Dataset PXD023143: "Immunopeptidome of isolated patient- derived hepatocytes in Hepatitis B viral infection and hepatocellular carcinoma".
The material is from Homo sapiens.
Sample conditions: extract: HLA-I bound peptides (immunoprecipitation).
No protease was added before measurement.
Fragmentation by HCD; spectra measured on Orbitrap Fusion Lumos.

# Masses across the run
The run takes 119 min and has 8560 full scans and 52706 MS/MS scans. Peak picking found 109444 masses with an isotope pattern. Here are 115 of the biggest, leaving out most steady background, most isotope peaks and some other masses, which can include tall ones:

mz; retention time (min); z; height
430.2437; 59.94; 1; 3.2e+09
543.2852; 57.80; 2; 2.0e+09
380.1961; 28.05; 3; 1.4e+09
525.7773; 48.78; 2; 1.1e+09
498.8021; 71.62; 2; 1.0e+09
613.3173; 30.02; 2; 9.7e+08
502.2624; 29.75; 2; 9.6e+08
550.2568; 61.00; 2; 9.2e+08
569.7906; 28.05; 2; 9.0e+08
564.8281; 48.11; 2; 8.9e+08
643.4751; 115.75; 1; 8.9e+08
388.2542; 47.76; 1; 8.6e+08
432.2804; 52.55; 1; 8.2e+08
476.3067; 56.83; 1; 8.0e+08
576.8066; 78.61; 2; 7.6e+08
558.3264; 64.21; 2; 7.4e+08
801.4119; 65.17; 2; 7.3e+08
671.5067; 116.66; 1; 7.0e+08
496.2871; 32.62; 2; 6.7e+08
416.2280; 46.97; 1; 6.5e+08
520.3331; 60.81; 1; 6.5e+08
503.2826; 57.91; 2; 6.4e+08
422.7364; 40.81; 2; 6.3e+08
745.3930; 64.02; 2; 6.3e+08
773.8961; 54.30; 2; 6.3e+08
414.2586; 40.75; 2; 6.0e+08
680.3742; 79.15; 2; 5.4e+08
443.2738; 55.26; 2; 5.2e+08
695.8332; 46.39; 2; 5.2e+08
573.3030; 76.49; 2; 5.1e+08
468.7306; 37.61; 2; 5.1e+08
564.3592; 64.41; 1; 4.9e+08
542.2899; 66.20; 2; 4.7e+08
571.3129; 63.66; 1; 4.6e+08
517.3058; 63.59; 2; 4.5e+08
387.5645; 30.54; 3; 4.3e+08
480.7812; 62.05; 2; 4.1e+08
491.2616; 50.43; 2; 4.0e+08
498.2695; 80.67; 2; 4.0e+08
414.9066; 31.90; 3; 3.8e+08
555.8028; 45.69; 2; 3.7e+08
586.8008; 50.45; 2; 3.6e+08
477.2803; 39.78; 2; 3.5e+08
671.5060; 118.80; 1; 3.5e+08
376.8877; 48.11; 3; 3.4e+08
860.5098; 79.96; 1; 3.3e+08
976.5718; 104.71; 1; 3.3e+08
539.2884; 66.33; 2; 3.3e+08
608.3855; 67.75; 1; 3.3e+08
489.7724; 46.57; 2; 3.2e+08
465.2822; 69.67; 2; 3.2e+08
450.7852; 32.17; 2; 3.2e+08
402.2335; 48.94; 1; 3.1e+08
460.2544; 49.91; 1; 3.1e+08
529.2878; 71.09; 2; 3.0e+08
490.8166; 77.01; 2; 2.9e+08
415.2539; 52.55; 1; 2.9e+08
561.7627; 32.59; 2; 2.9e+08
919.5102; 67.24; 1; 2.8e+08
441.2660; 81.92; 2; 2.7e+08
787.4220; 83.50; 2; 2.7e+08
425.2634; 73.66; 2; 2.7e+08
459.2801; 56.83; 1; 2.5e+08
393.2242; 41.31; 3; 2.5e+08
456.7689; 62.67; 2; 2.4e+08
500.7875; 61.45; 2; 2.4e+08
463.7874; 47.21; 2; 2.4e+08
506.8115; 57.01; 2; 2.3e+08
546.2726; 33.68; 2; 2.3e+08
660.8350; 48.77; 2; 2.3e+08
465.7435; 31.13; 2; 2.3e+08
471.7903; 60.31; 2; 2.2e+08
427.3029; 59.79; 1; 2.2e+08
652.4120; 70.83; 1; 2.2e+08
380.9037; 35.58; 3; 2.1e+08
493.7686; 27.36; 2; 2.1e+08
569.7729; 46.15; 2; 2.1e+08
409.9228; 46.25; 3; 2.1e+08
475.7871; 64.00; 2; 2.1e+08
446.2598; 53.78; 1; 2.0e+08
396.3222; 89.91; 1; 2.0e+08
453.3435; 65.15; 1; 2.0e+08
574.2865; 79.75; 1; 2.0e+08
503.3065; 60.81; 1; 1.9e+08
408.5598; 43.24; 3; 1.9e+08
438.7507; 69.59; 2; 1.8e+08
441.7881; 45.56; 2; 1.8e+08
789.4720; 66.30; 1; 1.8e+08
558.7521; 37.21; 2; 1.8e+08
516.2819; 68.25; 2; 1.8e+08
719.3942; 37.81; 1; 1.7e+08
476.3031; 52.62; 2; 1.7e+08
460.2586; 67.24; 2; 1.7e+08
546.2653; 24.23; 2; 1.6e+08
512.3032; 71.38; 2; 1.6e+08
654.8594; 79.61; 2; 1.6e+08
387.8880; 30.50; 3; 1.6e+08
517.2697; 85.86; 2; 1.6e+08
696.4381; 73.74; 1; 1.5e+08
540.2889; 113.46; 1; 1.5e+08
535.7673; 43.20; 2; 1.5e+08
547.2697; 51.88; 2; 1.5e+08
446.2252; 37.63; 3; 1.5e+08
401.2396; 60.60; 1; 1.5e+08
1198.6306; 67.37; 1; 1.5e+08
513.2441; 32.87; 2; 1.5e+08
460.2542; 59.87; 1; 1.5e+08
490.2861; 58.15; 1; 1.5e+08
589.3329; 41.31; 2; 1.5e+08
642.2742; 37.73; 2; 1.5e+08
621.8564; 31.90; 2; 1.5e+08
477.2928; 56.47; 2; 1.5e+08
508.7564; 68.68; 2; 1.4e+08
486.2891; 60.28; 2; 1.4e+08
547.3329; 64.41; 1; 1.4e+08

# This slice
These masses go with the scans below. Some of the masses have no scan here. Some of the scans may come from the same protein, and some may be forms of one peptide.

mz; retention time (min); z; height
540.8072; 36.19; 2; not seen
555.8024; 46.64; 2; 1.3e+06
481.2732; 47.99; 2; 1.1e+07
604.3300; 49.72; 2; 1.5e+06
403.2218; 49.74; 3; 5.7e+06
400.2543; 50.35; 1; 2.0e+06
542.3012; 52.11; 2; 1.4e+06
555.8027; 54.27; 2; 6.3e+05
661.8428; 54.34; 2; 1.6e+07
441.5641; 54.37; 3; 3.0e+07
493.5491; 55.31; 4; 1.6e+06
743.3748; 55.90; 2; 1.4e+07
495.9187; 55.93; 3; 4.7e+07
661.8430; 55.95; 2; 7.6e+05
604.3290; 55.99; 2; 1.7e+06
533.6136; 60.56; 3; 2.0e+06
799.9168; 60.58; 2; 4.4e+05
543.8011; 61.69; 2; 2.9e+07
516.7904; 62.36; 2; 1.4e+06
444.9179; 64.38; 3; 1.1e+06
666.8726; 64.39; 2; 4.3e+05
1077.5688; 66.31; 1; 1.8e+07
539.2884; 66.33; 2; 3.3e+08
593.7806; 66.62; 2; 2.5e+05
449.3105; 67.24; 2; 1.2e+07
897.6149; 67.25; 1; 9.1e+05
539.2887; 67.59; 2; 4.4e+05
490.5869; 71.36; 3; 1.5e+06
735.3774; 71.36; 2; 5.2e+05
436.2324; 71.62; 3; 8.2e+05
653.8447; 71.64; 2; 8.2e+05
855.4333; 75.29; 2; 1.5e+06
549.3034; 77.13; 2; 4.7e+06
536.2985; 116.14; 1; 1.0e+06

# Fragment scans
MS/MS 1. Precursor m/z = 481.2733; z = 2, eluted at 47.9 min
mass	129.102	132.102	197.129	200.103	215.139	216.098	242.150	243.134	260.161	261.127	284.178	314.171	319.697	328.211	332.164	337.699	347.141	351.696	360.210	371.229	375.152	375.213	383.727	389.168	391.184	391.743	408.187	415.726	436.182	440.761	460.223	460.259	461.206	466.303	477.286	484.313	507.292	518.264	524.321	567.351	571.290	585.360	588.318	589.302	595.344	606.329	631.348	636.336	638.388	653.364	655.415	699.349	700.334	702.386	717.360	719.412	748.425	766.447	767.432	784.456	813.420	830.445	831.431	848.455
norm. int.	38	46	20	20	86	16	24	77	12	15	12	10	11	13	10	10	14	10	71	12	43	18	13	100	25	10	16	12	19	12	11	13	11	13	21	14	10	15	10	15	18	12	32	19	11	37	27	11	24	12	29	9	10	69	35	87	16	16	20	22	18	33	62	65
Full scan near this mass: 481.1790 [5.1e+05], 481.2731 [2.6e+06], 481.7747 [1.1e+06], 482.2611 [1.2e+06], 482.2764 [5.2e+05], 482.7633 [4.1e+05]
Call: IEKIM[Oxidation]AQI, probability 99%
Assignments:
y1: 132.10
internal AQ: 200.10
a2: 215.14
y2-H2O: 242.15
b2: 243.13
y2: 260.16
internal IM[Oxidation]: 261.13
y3-NH3: 314.17
y6-CH4SO++: 328.21
internal IM[Oxidation]A: 332.16
internal M[Oxidation]AQ: 347.14
b6++: 351.70
y6++: 360.21
b3: 371.23
b7++: 415.73
y4-H2O: 460.22
internal KIM[Oxidation]A: 460.26
y4-NH3: 461.21
b4-H2O: 466.30
b4: 484.31
internal EKIM[Oxidation]: 518.26
b5-CH4SO: 567.35
b5: 631.35
b6-CH4SO: 638.39
y6-CH4SO: 655.42
b6: 702.39
y6: 719.41
b7-CH4SO: 766.45
y7-CH4SO: 784.46
b7-NH3: 813.42
b7: 830.45
y7-NH3: 831.43
y7: 848.46

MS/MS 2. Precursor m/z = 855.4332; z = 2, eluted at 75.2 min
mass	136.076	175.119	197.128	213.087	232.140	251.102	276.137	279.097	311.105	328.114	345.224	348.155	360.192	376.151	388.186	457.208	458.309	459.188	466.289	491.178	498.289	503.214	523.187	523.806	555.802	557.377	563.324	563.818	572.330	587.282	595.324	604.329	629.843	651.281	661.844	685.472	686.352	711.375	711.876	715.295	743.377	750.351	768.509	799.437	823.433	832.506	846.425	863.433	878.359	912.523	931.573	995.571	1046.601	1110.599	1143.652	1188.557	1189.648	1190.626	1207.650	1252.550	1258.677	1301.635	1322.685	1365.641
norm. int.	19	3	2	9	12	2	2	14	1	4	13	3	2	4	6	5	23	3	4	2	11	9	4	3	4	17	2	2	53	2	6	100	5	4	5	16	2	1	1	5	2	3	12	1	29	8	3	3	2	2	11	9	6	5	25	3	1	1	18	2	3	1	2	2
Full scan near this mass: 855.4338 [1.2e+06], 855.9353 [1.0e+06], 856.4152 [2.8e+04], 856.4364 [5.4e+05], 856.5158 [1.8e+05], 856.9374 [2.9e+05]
Call: [Gln->pyro-Glu]-QLYDPDYM[Oxidation]KVILGR, probability 99%
Assignments:
immonium Y: 136.08
y1: 175.12
a2: 197.13
internal DP: 213.09
y2: 232.14
internal YD-CO: 251.10
internal M[Oxidation]K: 276.14
internal YD: 279.10
internal YM[Oxidation]: 311.11
internal DPD: 328.11
y3: 345.22
a3: 360.19
internal YDP: 376.15
b3: 388.19
y4: 458.31
y8-CH4SO++: 466.29
internal YDPD: 491.18
y8++: 498.29
b4: 503.21
internal PDYM[Oxidation]: 523.19
y9-CH4SO++: 523.81
y9++: 555.80
y5: 557.38
y10-CH4SO++: 572.33
y10-H2O++: 595.32
y10++: 604.33
y11-CH4SO++: 629.84
internal PDYM[Oxidation]K: 651.28
y11++: 661.84
y6: 685.47
y12-CH4SO++: 711.38
y12-CH4SO++ iso1: 711.88
b6: 715.30
y12++: 743.38
internal PDYM[Oxidation]KV: 750.35
y7-CH4SO: 768.51
precursor-CH4SO++: 823.43
y7: 832.51
precursor-H2O++: 846.43
b7: 878.36
y8-CH4SO: 931.57
y8: 995.57
y9-CH4SO: 1046.60
y9: 1110.60
y10-CH4SO: 1143.65
b10-CH4SO: 1188.56
y10-H2O: 1189.65
y10-NH3: 1190.63
y10: 1207.65
b10: 1252.55
y11-CH4SO: 1258.68
b11-CH4SO: 1301.64
y11: 1322.69
b11: 1365.64

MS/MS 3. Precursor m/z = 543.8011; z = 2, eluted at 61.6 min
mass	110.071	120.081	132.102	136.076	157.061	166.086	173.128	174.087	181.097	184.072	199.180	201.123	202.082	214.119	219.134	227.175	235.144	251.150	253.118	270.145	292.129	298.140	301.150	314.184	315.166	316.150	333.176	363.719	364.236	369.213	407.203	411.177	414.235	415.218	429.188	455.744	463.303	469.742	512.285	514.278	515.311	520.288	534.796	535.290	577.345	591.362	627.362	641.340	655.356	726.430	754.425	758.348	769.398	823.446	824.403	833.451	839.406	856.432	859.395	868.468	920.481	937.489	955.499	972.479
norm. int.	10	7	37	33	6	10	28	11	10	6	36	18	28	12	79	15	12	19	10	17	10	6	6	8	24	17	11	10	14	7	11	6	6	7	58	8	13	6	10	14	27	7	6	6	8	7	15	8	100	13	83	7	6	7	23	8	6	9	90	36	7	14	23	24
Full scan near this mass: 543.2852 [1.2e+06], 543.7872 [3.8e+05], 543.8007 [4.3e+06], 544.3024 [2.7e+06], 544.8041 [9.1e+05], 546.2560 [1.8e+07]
Call: YQHLLVNSI, probability 99%
Assignments:
immonium H: 110.07
y1: 132.10
immonium Y: 136.08
internal NS-CO: 174.09
internal NS-H2O: 184.07
internal LL-CO: 199.18
y2-H2O: 201.12
internal NS: 202.08
internal VN: 214.12
y2: 219.13
internal LL: 227.18
internal HL: 251.15
b2: 292.13
internal VNS: 301.15
y3-H2O: 315.17
y3-NH3: 316.15
y3: 333.18
internal HLL: 364.24
b3-H2O: 411.18
y4-H2O: 414.24
y4-NH3: 415.22
b3: 429.19
internal HLLV: 463.30
b8-NH3++: 469.74
precursor-H2O++: 534.80
precursor-NH3++: 535.29
a5: 627.36
b5: 655.36
a6: 726.43
b6: 754.43
b7: 868.47
b8-H2O: 937.49
b8: 955.50

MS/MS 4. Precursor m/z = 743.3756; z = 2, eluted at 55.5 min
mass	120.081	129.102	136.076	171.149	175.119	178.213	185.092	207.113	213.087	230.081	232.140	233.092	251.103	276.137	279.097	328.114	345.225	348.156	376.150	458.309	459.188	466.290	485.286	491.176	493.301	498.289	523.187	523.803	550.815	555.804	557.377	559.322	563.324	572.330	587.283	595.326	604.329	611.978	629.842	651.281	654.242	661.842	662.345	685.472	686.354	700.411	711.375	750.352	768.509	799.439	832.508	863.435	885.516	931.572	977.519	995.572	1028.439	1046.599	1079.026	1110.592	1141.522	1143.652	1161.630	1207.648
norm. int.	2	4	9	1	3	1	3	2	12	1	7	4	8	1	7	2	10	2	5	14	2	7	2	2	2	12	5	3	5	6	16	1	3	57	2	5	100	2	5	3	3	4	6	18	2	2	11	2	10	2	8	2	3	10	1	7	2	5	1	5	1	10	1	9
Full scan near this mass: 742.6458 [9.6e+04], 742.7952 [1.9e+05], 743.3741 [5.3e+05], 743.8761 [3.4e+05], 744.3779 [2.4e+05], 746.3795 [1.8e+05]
Against scan 2, this peptide measures about 224.12 Da lighter. Shared peaks include scan 2's y7, y8, y8++, y9, y9++, y10, y10++ and y11++. Shifted by that mass: that scan's b4 to 279.10 (b2 here), b6 to 491.18 (b4 here), b7 to 654.24 (b5 here), b10 to 1028.44 (b8 here), b11 to 1141.52 (b9 here).
Call: YDPDYM[Oxidation]KVILGR, probability 99%
Assignments:
immonium Y: 136.08
y1: 175.12
internal DP-CO: 185.09
internal DP: 213.09
y2: 232.14
a2: 251.10
internal M[Oxidation]K: 276.14
b2: 279.10
internal DPD: 328.11
y3: 345.23
a3: 348.16
b3: 376.15
y4: 458.31
y8-CH4SO++: 466.29
b4: 491.18
y8++: 498.29
internal PDYM[Oxidation]: 523.19
y9-CH4SO++: 523.80
y9++: 555.80
y5: 557.38
y10-CH4SO++: 572.33
y10-H2O++: 595.33
y10++: 604.33
y11-CH4SO++: 629.84
internal PDYM[Oxidation]K: 651.28
b5: 654.24
y11++: 661.84
y6: 685.47
precursor-CH4SO++: 711.38
internal PDYM[Oxidation]KV: 750.35
y7-CH4SO: 768.51
y7: 832.51
y8-CH4SO: 931.57
y8: 995.57
b8: 1028.44
y9-CH4SO: 1046.60
y9: 1110.59
b9: 1141.52
y10-CH4SO: 1143.65
y10: 1207.65

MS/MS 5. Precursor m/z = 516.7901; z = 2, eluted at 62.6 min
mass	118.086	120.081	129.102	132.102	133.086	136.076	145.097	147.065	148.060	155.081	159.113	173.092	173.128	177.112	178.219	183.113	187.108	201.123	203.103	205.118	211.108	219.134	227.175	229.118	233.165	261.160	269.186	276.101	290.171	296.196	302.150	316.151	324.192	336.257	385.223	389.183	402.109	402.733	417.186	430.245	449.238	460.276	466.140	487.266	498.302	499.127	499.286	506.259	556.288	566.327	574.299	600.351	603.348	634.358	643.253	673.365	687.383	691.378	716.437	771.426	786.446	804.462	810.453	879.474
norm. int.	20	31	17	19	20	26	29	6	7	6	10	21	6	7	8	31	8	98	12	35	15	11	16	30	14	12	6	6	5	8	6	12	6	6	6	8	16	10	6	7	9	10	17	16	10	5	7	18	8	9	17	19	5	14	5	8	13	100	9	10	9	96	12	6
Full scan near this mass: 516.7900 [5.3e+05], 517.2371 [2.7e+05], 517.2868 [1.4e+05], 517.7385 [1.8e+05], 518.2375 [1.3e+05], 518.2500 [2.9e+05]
Call: EVIGKGPFSV, probability 99%
Assignments:
y1: 118.09
immonium F: 120.08
internal GP: 155.08
y2-H2O: 187.11
a2: 201.12
y2: 205.12
b2-H2O: 211.11
b2: 229.12
internal GPF: 302.15
b3-H2O: 324.19
internal GPFS: 389.18
y8++: 402.73
internal KGPF: 430.25
y4: 449.24
y5: 506.26
b6-H2O: 566.33
y6: 634.36
y7-H2O: 673.37
y7: 691.38
y8-H2O: 786.45
y8: 804.46
b8-H2O: 810.45

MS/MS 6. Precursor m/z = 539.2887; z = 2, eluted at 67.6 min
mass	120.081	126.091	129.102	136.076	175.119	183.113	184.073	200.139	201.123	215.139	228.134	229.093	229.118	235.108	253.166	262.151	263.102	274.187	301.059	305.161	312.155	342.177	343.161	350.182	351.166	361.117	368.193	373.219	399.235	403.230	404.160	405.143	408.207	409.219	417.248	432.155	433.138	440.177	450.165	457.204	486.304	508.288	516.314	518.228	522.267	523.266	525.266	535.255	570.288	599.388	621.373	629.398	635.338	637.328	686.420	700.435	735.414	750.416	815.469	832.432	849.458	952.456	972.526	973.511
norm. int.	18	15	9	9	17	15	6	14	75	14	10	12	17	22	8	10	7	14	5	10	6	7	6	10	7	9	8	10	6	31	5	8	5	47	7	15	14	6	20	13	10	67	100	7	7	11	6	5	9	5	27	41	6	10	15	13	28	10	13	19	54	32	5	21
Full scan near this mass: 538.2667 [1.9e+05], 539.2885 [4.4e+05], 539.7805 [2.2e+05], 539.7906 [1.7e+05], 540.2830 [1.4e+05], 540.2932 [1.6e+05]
Call: DLNNLVFSR, probability 99%
Assignments:
immonium F: 120.08
y1: 175.12
a2: 201.12
b2: 229.12
y2: 262.15
internal LNN: 342.18
b3: 343.16
y3: 409.22
b4-NH3: 440.18
b4: 457.20
y4: 508.29
b5: 570.29
y5: 621.37
y6: 735.41
y7-NH3: 832.43
y7: 849.46
Probable second peptide in the scan: DFESILPTR (2+), giving b2 263.10, y3 373.22, y4 486.30, y5 599.39, y6 686.42

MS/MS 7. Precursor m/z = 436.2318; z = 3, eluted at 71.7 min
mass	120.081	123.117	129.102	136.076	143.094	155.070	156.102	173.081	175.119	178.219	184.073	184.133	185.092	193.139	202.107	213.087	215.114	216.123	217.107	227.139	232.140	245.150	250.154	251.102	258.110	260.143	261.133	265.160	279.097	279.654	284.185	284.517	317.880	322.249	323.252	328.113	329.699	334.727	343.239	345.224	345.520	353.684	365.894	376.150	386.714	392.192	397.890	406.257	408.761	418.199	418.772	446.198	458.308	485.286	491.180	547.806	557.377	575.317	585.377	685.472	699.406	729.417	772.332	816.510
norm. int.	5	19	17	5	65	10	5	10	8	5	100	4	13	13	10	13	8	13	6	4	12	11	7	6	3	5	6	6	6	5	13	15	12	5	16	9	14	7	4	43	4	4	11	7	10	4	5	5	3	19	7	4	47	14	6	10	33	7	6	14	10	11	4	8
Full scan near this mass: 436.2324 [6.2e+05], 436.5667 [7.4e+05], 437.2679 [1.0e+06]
Compared with scan 4, the neutral mass is about 179.06 Da lighter. The peaks in common include scan 4's y1, y2, y3, y4, y5 and y6. Shifted by that mass, divided by the ion's charge: that scan's y8 to 816.51 (y7 here), y8++ to 408.76 (y7++ here).
Call: DPDYMKVILGR, probability 99%
Assignments:
immonium Y: 136.08
y1: 175.12
a2: 185.09
b2: 213.09
y2-NH3: 215.11
y2: 232.14
b3: 328.11
y6-NH3++: 334.73
y6++: 343.24
y3: 345.22
internal PDY: 376.15
y10+++: 397.89
y7++: 408.76
y4: 458.31
b4: 491.18
y9++: 547.81
y5: 557.38
y6: 685.47
y7: 816.51

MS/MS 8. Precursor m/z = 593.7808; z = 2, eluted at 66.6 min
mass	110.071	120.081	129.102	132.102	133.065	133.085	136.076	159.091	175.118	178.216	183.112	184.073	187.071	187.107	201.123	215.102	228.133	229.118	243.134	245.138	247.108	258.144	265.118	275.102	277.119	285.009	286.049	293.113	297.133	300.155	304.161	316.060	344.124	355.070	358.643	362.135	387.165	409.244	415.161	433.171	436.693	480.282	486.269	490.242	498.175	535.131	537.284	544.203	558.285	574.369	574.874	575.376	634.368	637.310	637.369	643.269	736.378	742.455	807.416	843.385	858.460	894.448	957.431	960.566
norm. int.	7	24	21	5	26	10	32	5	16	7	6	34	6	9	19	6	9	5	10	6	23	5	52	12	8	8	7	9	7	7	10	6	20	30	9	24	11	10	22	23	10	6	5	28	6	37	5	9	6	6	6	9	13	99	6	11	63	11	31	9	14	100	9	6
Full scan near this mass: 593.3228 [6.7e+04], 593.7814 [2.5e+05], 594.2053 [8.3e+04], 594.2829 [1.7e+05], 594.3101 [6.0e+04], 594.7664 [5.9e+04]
Call: EYSAVFWER, probability 99%
Assignments:
immonium F: 120.08
immonium Y: 136.08
immonium W: 159.09
y1: 175.12
internal SAV: 258.14
a2: 265.12
b2-H2O: 275.10
b2: 293.11
y2: 304.16
b3-H2O: 362.14
b4-H2O: 433.17
y3: 490.24
y4: 637.31
y5: 736.38
y6: 807.42
y7: 894.45

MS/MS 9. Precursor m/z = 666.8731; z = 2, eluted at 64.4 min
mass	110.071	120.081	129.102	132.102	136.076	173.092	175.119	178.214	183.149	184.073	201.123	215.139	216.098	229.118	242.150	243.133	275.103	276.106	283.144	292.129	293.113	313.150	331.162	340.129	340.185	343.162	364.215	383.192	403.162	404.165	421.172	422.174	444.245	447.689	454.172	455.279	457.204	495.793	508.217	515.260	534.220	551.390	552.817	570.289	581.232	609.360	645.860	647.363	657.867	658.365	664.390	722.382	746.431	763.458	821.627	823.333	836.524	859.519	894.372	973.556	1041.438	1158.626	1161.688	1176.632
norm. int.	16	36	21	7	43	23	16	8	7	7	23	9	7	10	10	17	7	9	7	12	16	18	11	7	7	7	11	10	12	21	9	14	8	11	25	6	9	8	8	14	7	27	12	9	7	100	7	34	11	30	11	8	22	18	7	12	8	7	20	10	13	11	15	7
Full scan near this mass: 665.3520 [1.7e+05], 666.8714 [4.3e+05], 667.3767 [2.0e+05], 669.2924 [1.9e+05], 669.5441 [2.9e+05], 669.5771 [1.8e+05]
Against scan 6, this peptide measures about 255.17 Da heavier. The peaks in common include that scan's b2, b3, b4, b5 and y1. Shifted by that mass: scan 6's y3 to 664.39 (y5 here), y4 to 763.46 (y6 here).
Call: DLNNLVFSRVR, probability 99%
Assignments:
immonium F: 120.08
y1: 175.12
a2: 201.12
b2: 229.12
b3: 343.16
b4: 457.20
y8++: 495.79
y9++: 552.82
b5: 570.29
y10++: 609.36
y5-NH3: 647.36
precursor-H2O++: 657.87
precursor-NH3++: 658.37
y5: 664.39
y6-NH3: 746.43
y6: 763.46
y7-NH3: 859.52
y8-NH3: 973.56
b10: 1158.63

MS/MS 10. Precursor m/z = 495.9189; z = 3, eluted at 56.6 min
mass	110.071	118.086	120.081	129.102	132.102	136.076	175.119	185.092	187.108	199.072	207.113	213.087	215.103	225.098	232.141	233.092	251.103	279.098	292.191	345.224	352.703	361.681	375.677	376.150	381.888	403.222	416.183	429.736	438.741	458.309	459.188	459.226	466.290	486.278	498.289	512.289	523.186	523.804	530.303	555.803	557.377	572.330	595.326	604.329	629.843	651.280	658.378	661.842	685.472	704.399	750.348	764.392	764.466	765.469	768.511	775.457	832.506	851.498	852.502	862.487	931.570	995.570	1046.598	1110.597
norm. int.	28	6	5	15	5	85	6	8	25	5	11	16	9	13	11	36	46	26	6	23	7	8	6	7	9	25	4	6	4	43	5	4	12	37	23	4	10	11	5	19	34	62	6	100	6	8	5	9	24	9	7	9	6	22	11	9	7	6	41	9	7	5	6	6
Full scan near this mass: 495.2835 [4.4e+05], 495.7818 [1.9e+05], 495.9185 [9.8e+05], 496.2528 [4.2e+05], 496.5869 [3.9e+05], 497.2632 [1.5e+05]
The same neutral mass as scan 4, at another charge. The peaks in common include scan 4's y6, y7, y8, y8++, y9, y9++, y10++ and y11++.
Call: YDPDYM[Oxidation]KVILGR, probability 99%
Assignments:
immonium Y: 136.08
y1: 175.12
internal DP-CO: 185.09
internal DP: 213.09
y2: 232.14
a2: 251.10
b2: 279.10
y3: 345.22
b3: 376.15
y10+++: 403.22
y4: 458.31
y8-CH4SO++: 466.29
y8++: 498.29
internal PDYM[Oxidation]: 523.19
y9-CH4SO++: 523.80
y9++: 555.80
y5: 557.38
y10-CH4SO++: 572.33
y10-H2O++: 595.33
y10++: 604.33
y11-CH4SO++: 629.84
internal PDYM[Oxidation]K: 651.28
y11++: 661.84
y6: 685.47
internal PDYM[Oxidation]KV: 750.35
y7-CH4SO: 768.51
y7: 832.51
y8-CH4SO: 931.57
y8: 995.57
y9-CH4SO: 1046.60
y9: 1110.60

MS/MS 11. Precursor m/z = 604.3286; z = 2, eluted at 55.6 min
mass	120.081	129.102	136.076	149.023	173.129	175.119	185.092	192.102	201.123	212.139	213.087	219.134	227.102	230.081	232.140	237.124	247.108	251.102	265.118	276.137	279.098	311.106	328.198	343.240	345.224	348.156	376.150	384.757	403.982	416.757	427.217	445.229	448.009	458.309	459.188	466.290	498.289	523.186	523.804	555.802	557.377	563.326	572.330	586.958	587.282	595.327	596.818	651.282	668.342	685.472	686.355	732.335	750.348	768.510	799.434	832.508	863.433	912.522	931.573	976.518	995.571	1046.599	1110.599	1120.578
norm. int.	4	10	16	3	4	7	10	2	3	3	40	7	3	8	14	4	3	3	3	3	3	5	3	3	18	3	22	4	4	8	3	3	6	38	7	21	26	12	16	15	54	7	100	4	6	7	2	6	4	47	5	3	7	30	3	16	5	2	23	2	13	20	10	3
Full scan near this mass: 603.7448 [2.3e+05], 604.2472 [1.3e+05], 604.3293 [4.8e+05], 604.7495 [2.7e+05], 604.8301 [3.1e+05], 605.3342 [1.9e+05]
Relative to scan 10, the neutral mass is about 278.09 Da lighter. Recurring here: scan 10's y4, y5, y6, y7, y8, y8++, y9 and y9++.
Call: PDYM[Oxidation]KVILGR, probability 99%
Assignments:
immonium Y: 136.08
y1: 175.12
a2: 185.09
b2: 213.09
y2: 232.14
internal DY-CO: 251.10
internal M[Oxidation]K: 276.14
internal DY: 279.10
internal YM[Oxidation]: 311.11
y3-NH3: 328.20
y6++: 343.24
y3: 345.22
a3: 348.16
b3: 376.15
y7-CH4SO++: 384.76
y7++: 416.76
y4: 458.31
b4-CH4SO: 459.19
y8-CH4SO++: 466.29
y8++: 498.29
b4: 523.19
y9-CH4SO++: 523.80
y9++: 555.80
y5: 557.38
precursor-CH4SO++: 572.33
b5-CH4SO: 587.28
precursor-H2O++: 595.33
b5: 651.28
y6: 685.47
b6-CH4SO: 686.36
b6-H2O: 732.34
b6: 750.35
y7-CH4SO: 768.51
b7-CH4SO: 799.43
y7: 832.51
b7: 863.43
b8-CH4SO: 912.52
y8-CH4SO: 931.57
b8: 976.52
y8: 995.57
y9-CH4SO: 1046.60
y9: 1110.60

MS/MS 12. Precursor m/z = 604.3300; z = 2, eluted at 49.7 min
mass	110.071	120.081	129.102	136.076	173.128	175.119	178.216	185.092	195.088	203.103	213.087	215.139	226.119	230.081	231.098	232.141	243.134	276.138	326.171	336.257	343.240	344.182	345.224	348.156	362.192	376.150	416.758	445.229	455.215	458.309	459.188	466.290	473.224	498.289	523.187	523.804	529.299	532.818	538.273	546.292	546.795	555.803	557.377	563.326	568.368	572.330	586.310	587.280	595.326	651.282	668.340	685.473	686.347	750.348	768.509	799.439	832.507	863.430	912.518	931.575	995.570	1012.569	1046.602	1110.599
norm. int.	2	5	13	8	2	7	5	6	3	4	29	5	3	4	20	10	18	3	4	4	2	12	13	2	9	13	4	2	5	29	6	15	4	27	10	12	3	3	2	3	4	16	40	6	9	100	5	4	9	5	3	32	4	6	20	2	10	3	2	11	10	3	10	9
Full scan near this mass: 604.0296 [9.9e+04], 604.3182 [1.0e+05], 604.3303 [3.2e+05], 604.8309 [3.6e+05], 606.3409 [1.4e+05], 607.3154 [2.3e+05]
Same precursor as scan 11, but 6 min earlier. Shared peaks include that scan's y6, y6++, y7, y7++, y8, y8++, y9 and y9++.
Call: PDYM[Oxidation]KVILGR, probability 99%
Assignments:
immonium Y: 136.08
y1: 175.12
a2: 185.09
b2: 213.09
y2: 232.14
internal M[Oxidation]K: 276.14
y6++: 343.24
y3: 345.22
a3: 348.16
b3: 376.15
y7++: 416.76
y4: 458.31
b4-CH4SO: 459.19
y8-CH4SO++: 466.29
y8++: 498.29
b4: 523.19
y9-CH4SO++: 523.80
internal YM[Oxidation]KV: 538.27
y9-H2O++: 546.80
y9++: 555.80
y5: 557.38
precursor-CH4SO++: 572.33
b5-CH4SO: 587.28
precursor-H2O++: 595.33
b5: 651.28
y6: 685.47
b6-CH4SO: 686.35
b6: 750.35
y7-CH4SO: 768.51
b7-CH4SO: 799.44
y7: 832.51
b7: 863.43
b8-CH4SO: 912.52
y8-CH4SO: 931.58
y8: 995.57
y9-CH4SO: 1046.60
y9: 1110.60

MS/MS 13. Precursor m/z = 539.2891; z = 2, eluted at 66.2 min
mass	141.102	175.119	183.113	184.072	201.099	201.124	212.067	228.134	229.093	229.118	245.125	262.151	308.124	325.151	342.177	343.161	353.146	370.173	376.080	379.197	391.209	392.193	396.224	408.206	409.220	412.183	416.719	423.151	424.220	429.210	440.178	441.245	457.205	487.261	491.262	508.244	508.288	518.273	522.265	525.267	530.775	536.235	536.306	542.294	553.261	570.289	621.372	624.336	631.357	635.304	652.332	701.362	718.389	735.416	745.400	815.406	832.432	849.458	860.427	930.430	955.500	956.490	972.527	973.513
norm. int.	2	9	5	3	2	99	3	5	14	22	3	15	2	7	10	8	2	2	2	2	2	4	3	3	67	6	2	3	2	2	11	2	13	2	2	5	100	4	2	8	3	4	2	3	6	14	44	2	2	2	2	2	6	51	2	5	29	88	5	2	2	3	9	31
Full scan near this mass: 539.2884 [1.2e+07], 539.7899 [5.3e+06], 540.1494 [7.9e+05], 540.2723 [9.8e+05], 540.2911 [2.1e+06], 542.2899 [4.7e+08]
The same precursor as scan 6. Recurring here: that scan's b5, y1, y2, y3, y4, y5, y6 and y7.
Call: DLNNLVFSR, probability 99%
Assignments:
y1: 175.12
internal NN-CO: 201.10
a2: 201.12
internal LN: 228.13
internal NN: 229.09
b2: 229.12
y2-NH3: 245.13
y2: 262.15
b3-H2O: 325.15
internal LNN: 342.18
b3: 343.16
y3-H2O: 391.21
y3-NH3: 392.19
y3: 409.22
y7-NH3++: 416.72
a4: 429.21
b4-NH3: 440.18
internal NNLV: 441.25
b4: 457.21
y4-NH3: 491.26
y4: 508.29
precursor-NH3++: 530.78
a5: 542.29
b5-NH3: 553.26
b5: 570.29
y5: 621.37
b6-NH3: 652.33
y6-NH3: 718.39
y6: 735.42
y7-NH3: 832.43
y7: 849.46

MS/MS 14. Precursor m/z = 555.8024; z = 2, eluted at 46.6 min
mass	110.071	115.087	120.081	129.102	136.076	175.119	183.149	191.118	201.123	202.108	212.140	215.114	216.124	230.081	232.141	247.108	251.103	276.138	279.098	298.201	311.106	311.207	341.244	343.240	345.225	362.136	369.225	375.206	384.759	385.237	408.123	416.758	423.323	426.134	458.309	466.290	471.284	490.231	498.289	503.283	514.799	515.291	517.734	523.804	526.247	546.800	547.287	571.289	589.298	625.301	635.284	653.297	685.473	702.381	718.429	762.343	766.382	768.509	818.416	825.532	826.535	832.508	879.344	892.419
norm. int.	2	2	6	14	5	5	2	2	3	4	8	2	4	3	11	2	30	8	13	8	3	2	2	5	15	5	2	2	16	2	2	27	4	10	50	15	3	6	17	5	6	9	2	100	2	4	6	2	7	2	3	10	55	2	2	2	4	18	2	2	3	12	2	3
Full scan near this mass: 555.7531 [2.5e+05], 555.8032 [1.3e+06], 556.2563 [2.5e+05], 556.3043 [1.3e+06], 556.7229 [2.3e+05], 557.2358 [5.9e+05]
Against scan 11, this peptide measures about 97.05 Da lighter. The peaks in common include scan 11's y2, y3, y4, y6, y6++, y7, y7++ and y8++. Shifted by that mass: scan 11's b3 to 279.10 (b2 here), b4 to 426.13 (b3 here), b6 to 653.30 (b5 here), b7 to 766.38 (b6 here).
Call: DYM[Oxidation]KVILGR, probability 99%
Assignments:
immonium Y: 136.08
y1: 175.12
y2-NH3: 215.11
y2: 232.14
a2: 251.10
internal M[Oxidation]K: 276.14
b2: 279.10
internal YM[Oxidation]: 311.11
y6++: 343.24
y3: 345.23
b3-CH4SO: 362.14
internal M[Oxidation]KV: 375.21
y7-CH4SO++: 384.76
b3-H2O: 408.12
y7++: 416.76
b3: 426.13
y4: 458.31
y8-CH4SO++: 466.29
b4-CH4SO: 490.23
y8++: 498.29
precursor-CH4SO++: 523.80
precursor-H2O++: 546.80
precursor-NH3++: 547.29
b5-CH4SO: 589.30
a5: 625.30
b5-H2O: 635.28
b5: 653.30
y6: 685.47
b6-CH4SO: 702.38
b6: 766.38
y7-CH4SO: 768.51
y7: 832.51

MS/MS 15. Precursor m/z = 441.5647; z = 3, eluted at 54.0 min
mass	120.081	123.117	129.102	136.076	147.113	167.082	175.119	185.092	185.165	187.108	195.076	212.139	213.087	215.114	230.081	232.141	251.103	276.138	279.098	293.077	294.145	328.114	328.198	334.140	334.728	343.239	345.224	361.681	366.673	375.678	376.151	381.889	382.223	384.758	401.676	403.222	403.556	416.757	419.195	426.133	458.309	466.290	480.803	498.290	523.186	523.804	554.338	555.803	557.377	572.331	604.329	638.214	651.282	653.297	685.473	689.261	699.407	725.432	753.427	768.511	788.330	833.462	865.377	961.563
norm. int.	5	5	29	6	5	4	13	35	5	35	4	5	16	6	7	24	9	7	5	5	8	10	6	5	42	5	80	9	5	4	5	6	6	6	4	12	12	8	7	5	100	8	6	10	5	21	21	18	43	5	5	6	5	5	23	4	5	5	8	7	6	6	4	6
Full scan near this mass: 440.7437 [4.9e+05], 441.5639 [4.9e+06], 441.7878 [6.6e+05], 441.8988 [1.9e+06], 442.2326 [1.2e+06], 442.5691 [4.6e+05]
Relative to scan 7, the neutral mass is about 16.00 Da heavier. The peaks in common include that scan's b3, y1, y2, y3, y4, y5, y6 and y6++. Shifted by that mass, divided by the ion's charge: that scan's y7++ to 416.76, y9++ to 555.80, y10+++ to 403.22.
Call: DPDYM[Oxidation]KVILGR, probability 99%
Assignments:
immonium Y: 136.08
y1: 175.12
a2: 185.09
b2-H2O: 195.08
b2: 213.09
y2-NH3: 215.11
y2: 232.14
internal DY-CO: 251.10
internal M[Oxidation]K: 276.14
internal DY: 279.10
b3: 328.11
y3-NH3: 328.20
y6-NH3++: 334.73
y6++: 343.24
y3: 345.22
internal PDY: 376.15
y7-CH4SO++: 384.76
y10+++: 403.22
y10+++ iso1: 403.56
y7++: 416.76
internal DYM[Oxidation]: 426.13
y4: 458.31
y8-CH4SO++: 466.29
y8++: 498.29
internal PDYM[Oxidation]: 523.19
y9-CH4SO++: 523.80
y9++: 555.80
y5: 557.38
y10-CH4SO++: 572.33
y10++: 604.33
b5: 638.21
internal PDYM[Oxidation]K: 651.28
y6: 685.47
y7-CH4SO: 768.51
b7: 865.38

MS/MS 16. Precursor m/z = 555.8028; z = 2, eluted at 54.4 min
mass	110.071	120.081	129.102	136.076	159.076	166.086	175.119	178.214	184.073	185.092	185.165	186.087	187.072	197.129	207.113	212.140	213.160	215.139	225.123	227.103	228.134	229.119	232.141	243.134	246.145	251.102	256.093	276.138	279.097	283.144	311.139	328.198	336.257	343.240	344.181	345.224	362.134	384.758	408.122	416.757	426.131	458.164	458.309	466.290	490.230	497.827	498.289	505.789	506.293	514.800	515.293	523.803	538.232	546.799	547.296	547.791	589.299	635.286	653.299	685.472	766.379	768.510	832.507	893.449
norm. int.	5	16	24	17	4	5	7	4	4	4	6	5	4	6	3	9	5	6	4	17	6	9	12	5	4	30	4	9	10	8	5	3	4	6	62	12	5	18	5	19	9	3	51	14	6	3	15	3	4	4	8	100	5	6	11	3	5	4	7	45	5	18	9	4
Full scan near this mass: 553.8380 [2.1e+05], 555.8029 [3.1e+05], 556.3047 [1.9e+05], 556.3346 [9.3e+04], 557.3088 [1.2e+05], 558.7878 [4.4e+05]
The same precursor as scan 14, but 8 min later. Shared peaks include that scan's y2, y3, y4, y6, y6++, y7, y7++ and y8++.
Call: DYM[Oxidation]KVILGR, probability 99%
Assignments:
immonium Y: 136.08
y1: 175.12
y2: 232.14
a2: 251.10
b2: 279.10
y3-NH3: 328.20
y6++: 343.24
y3: 345.22
b3-CH4SO: 362.13
y7-CH4SO++: 384.76
b3-H2O: 408.12
y7++: 416.76
b3: 426.13
y4: 458.31
y8-CH4SO++: 466.29
b4-CH4SO: 490.23
y8++: 498.29
precursor-CH4SO++: 523.80
precursor-H2O++: 546.80
b5-CH4SO: 589.30
b5-H2O: 635.29
b5: 653.30
y6: 685.47
b6: 766.38
y7-CH4SO: 768.51
y7: 832.51

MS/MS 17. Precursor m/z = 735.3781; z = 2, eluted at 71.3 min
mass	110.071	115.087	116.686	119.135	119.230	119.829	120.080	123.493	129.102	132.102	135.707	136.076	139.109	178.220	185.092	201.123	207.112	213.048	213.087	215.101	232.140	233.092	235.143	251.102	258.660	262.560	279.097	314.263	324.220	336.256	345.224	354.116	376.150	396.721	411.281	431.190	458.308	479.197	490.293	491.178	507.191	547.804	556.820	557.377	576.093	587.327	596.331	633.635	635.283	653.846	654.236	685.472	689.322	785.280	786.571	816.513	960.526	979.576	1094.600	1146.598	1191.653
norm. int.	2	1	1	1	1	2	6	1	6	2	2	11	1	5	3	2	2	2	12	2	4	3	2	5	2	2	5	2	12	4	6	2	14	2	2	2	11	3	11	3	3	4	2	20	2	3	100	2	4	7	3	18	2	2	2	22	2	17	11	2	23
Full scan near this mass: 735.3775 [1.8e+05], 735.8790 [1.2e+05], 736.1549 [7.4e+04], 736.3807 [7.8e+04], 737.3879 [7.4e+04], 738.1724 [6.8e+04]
Compared with scan 10, this peptide measures about 15.99 Da lighter. Shared peaks include that scan's b2, b3, y2, y3, y4, y5 and y6. Shifted by that mass, divided by the ion's charge: that scan's y7 to 816.51, y8 to 979.58, y8++ to 490.29, y9 to 1094.60, y9++ to 547.80.
Call: YDPDYMKVILGR, probability 99%
Assignments:
immonium Y: 136.08
internal DP-CO: 185.09
internal DP: 213.09
y2: 232.14
a2: 251.10
b2: 279.10
y3: 345.22
b3: 376.15
y4: 458.31
y8++: 490.29
b4: 491.18
internal PDYM: 507.19
y9++: 547.80
y5: 557.38
y10-H2O++: 587.33
y10++: 596.33
internal PDYMK: 635.28
y11++: 653.85
b5: 654.24
y6: 685.47
b6: 785.28
y7: 816.51
y8: 979.58
y9: 1094.60
y10: 1191.65

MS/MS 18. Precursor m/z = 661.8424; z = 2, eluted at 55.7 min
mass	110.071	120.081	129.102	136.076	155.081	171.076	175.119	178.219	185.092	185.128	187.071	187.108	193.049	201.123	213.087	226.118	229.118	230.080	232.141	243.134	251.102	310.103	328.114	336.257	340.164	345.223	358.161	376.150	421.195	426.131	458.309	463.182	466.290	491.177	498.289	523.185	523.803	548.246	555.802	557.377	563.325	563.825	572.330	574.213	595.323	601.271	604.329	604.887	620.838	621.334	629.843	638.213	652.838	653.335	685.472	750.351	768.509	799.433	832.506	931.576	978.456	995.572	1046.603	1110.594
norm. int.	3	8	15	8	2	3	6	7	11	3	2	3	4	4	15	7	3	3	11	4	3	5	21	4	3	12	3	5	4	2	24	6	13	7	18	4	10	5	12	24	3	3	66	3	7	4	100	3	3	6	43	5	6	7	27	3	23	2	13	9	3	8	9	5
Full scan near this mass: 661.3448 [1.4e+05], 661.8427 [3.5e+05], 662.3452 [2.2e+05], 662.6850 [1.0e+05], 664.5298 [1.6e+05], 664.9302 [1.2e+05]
The same neutral mass as scan 15, at another charge, but 2 min later. The peaks in common include scan 15's y2, y3, y4, y5, y6, y8++, y9++ and y10++.
Call: DPDYM[Oxidation]KVILGR, probability 99%
Assignments:
immonium Y: 136.08
y1: 175.12
a2: 185.09
b2: 213.09
y2: 232.14
b3-H2O: 310.10
b3: 328.11
y3: 345.22
internal PDY: 376.15
internal DYM[Oxidation]: 426.13
y4: 458.31
a4: 463.18
y8-CH4SO++: 466.29
b4: 491.18
y8++: 498.29
internal PDYM[Oxidation]: 523.19
y9-CH4SO++: 523.80
y9++: 555.80
y5: 557.38
y10-CH4SO++: 572.33
b5-CH4SO: 574.21
y10-H2O++: 595.32
y10++: 604.33
precursor-CH4SO++: 629.84
b5: 638.21
precursor-H2O++: 652.84
precursor-NH3++: 653.34
y6: 685.47
internal PDYM[Oxidation]KV: 750.35
y7-CH4SO: 768.51
y7: 832.51
y8-CH4SO: 931.58
b8: 978.46
y8: 995.57
y9-CH4SO: 1046.60
y9: 1110.59

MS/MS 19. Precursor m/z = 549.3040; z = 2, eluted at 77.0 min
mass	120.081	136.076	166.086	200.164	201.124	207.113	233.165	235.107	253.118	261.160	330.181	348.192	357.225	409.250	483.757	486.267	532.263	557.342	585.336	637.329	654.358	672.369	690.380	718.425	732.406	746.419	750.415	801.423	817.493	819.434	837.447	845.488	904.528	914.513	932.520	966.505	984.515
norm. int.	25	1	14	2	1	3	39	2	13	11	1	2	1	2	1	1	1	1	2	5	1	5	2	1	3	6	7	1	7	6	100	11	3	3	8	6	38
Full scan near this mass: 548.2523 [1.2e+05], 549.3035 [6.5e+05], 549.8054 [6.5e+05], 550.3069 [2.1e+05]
Call: IFSIREVSF, probability 99%
Assignments:
immonium F: 120.08
y1: 166.09
internal SI: 201.12
a2: 233.17
y2-H2O: 235.11
y2: 253.12
b2: 261.16
b3-H2O: 330.18
b3: 348.19
internal SIR: 357.23
y8-H2O++: 483.76
internal SIRE: 486.27
y5: 637.33
a6: 718.43
y6-H2O: 732.41
b6: 746.42
y6: 750.42
a7: 817.49
y7-H2O: 819.43
y7: 837.45
b7: 845.49
a8: 904.53
b8-H2O: 914.51
b8: 932.52
y8-H2O: 966.51
y8: 984.52

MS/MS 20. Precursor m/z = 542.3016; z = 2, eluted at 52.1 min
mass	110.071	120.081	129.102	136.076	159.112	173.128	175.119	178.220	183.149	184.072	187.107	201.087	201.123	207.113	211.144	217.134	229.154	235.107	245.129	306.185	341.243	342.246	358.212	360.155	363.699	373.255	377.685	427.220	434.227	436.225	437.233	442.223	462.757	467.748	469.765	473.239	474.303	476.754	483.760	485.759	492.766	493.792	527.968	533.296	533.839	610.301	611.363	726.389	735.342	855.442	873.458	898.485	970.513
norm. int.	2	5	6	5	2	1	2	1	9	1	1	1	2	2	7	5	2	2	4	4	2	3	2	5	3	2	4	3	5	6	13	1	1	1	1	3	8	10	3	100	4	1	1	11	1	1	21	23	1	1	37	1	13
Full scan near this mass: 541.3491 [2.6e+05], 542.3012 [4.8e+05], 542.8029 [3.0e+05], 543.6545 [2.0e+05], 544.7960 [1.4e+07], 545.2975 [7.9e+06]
Call: LPFDHSRVI, probability 45%; alternatively LPFDHTRVV, probability 45%
Assignments for the first candidate:
immonium H: 110.07
immonium F: 120.08
a2: 183.15
b2: 211.14
internal PF-CO: 217.13
internal PF: 245.13
y5++: 306.19
b3: 358.21
internal PFD: 360.16
y6++: 363.70
b7++: 427.22
y7++: 437.23
b8-H2O++: 467.75
b4: 473.24
y4: 474.30
b8++: 476.75
y8++: 485.76
precursor-H2O++: 533.30
b5: 610.30
y5: 611.36
y6: 726.39
y7-H2O: 855.44
y7: 873.46
y8: 970.51

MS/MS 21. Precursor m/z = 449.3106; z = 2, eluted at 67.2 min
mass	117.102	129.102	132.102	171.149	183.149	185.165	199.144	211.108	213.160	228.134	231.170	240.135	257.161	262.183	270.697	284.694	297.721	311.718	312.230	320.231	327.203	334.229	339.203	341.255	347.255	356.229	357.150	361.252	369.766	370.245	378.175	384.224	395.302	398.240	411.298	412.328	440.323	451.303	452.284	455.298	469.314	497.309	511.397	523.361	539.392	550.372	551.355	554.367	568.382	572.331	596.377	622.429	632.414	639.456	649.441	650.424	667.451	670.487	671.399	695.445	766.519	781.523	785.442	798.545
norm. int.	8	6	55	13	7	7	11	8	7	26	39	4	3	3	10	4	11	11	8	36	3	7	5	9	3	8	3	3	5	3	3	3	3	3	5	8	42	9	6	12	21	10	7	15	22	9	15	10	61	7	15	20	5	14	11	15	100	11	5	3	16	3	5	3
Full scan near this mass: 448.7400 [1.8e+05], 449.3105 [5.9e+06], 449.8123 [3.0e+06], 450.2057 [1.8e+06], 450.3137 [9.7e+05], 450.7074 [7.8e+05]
Call: VQKLVVVI, probability 99%
Assignments:
y1: 132.10
internal VV-CO: 171.15
internal VV: 199.14
b2-NH3: 211.11
y2-H2O: 213.16
b2: 228.13
y2: 231.17
internal QK: 257.16
b5++: 284.69
y3-H2O: 312.23
b6++: 334.23
b3-NH3: 339.20
internal KLV: 341.26
b3: 356.23
internal QKL: 370.25
y4-H2O: 411.30
internal KLVV: 440.32
b4-H2O: 451.30
b4-NH3: 452.28
b4: 469.31
b5-H2O: 550.37
b5-NH3: 551.36
b5: 568.38
a6: 639.46
b6-H2O: 649.44
b6-NH3: 650.42
b6: 667.45
y6: 670.49
b7: 766.52
y7-NH3: 781.52
y7: 798.55

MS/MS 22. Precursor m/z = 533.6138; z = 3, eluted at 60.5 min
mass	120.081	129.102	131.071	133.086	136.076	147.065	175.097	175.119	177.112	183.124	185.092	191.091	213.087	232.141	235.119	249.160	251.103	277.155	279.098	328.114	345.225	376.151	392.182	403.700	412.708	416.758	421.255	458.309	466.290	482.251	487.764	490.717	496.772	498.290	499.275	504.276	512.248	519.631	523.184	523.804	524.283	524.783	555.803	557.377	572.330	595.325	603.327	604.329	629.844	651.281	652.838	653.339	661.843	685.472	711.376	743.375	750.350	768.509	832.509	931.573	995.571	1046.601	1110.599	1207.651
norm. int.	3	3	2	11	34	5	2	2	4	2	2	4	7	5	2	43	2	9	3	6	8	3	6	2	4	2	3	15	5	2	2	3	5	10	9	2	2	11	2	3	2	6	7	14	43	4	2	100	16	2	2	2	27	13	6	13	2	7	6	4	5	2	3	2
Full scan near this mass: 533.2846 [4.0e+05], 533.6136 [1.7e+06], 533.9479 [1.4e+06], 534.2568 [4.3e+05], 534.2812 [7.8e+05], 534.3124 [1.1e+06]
Against scan 4, this peptide measures about 113.08 Da heavier. Recurring here: that scan's y7, y8, y8++, y9, y9++, y10, y10++ and y11++. Moved by the same mass: that scan's b2 to 392.18 (b3 here).
Call: LYDPDYM[Oxidation]KVILGR, probability 99%
Assignments:
immonium Y: 136.08
y1: 175.12
internal DP-CO: 185.09
internal DP: 213.09
y2: 232.14
a2: 249.16
internal YD-CO: 251.10
b2: 277.16
internal YD: 279.10
internal DPD: 328.11
y3: 345.23
internal YDP: 376.15
b3: 392.18
y7++: 416.76
y4: 458.31
y8-CH4SO++: 466.29
y8++: 498.29
internal PDYM[Oxidation]: 523.18
y9-CH4SO++: 523.80
y9++: 555.80
y5: 557.38
y10-CH4SO++: 572.33
y10-H2O++: 595.33
y10++: 604.33
y11-CH4SO++: 629.84
internal PDYM[Oxidation]K: 651.28
y11-H2O++: 652.84
y11-H2O++ iso1: 653.34
y11++: 661.84
y6: 685.47
y12-CH4SO++: 711.38
y12++: 743.38
internal PDYM[Oxidation]KV: 750.35
y7-CH4SO: 768.51
y7: 832.51
y8-CH4SO: 931.57
y8: 995.57
y9-CH4SO: 1046.60
y9: 1110.60
y10: 1207.65

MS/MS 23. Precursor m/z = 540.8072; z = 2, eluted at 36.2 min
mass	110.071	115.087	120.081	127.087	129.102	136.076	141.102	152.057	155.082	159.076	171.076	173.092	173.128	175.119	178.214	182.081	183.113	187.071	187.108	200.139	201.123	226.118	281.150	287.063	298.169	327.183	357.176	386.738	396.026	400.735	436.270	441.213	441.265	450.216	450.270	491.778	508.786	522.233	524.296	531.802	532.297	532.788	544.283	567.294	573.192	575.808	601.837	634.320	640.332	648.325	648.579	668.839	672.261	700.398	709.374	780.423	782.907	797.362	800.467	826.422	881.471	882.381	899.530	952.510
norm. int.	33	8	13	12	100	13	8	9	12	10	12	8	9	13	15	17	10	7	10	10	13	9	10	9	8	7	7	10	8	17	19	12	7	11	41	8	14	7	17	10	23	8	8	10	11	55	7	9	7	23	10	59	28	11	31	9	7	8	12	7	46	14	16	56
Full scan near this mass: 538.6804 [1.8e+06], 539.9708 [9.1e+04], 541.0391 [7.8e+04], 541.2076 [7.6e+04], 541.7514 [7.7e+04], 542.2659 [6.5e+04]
Call: KATERTLVY, probability 99%
Assignments:
immonium Y: 136.08
y1: 182.08
b2-NH3: 183.11
b2: 200.14
y2: 281.15
b7++: 400.74
b8-H2O++: 441.27
b8++: 450.27
precursor-H2O++: 531.80
precursor-NH3++: 532.30
y6: 780.42
b7: 800.47
y7: 881.47
b8: 899.53
y8: 952.51

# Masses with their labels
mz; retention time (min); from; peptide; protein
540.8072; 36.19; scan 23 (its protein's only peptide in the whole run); KATERTLVY; SEMA4C (rests on one peptide)
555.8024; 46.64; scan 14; DYM[Oxidation]KVILGR; CYP4A11 (or a close relative)
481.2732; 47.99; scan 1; IEKIM[Oxidation]AQI; SMARCA1 (or a close relative)
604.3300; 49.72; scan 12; PDYM[Oxidation]KVILGR; CYP4A11 (or a close relative)
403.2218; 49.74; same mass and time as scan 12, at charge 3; PDYM[Oxidation]KVILGR; CYP4A11 (or a close relative)
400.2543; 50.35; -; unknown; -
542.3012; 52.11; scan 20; LPFDHSRVI (only a guess); -
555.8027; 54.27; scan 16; DYM[Oxidation]KVILGR; CYP4A11 (or a close relative)
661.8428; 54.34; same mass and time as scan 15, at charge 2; DPDYM[Oxidation]KVILGR; CYP4A11 (or a close relative)
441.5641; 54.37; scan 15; DPDYM[Oxidation]KVILGR; CYP4A11 (or a close relative)
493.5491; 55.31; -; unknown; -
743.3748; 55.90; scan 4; YDPDYM[Oxidation]KVILGR; CYP4A11 (or a close relative)
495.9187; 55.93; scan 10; YDPDYM[Oxidation]KVILGR; CYP4A11 (or a close relative)
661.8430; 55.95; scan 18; DPDYM[Oxidation]KVILGR; CYP4A11 (or a close relative)
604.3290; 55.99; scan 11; PDYM[Oxidation]KVILGR; CYP4A11 (or a close relative)
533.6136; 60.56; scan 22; LYDPDYM[Oxidation]KVILGR; CYP4A11 (or a close relative)
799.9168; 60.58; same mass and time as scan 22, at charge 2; LYDPDYM[Oxidation]KVILGR; CYP4A11 (or a close relative)
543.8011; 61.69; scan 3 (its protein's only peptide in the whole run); YQHLLVNSI; ARMCX2 (rests on one peptide)
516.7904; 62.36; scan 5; EVIGKGPFSV; CASK
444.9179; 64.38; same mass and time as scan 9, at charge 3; DLNNLVFSRVR; CYP4A11
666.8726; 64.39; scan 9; DLNNLVFSRVR; CYP4A11
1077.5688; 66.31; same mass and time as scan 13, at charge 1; DLNNLVFSR; CYP4A11
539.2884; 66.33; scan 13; DLNNLVFSR; CYP4A11
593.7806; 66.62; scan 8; EYSAVFWER; SMARCA1 (or a close relative)
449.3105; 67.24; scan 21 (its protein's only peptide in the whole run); VQKLVVVI; MAD2L1 (rests on one peptide)
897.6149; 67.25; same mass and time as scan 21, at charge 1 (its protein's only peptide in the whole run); VQKLVVVI; MAD2L1 (rests on one peptide)
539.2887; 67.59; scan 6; DLNNLVFSR; CYP4A11
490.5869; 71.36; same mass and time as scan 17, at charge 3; YDPDYMKVILGR; CYP4A11 (or a close relative)
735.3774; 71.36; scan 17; YDPDYMKVILGR; CYP4A11 (or a close relative)
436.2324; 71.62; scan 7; DPDYMKVILGR; CYP4A11 (or a close relative)
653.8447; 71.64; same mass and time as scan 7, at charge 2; DPDYMKVILGR; CYP4A11 (or a close relative)
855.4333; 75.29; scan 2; [Gln->pyro-Glu]-QLYDPDYM[Oxidation]KVILGR; CYP4A11 (or a close relative)
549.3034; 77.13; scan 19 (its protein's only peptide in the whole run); IFSIREVSF; C1QBP (rests on one peptide)
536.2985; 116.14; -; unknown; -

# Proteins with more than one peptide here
- Scans 1 and 8: 2 peptides of SWI/SNF-related matrix-associated actin-dependent regulator of chromatin subfamily A member 1 (SMARCA1, P28370). These scans cover residues 885-893 and 900-907 of its 1042 residues. Each could also come from a close relative.
- Scans 2, 4, 6, 7, 9, 10, 11, 12, 13, 14, 15, 16, 17, 18 and 22: 8 peptides of Cytochrome P450 4A11 (CYP4A11, Q02928). These scans cover residues 98-111 and 223-233 of its 519 residues. 6 of the peptides could also come from a close relative.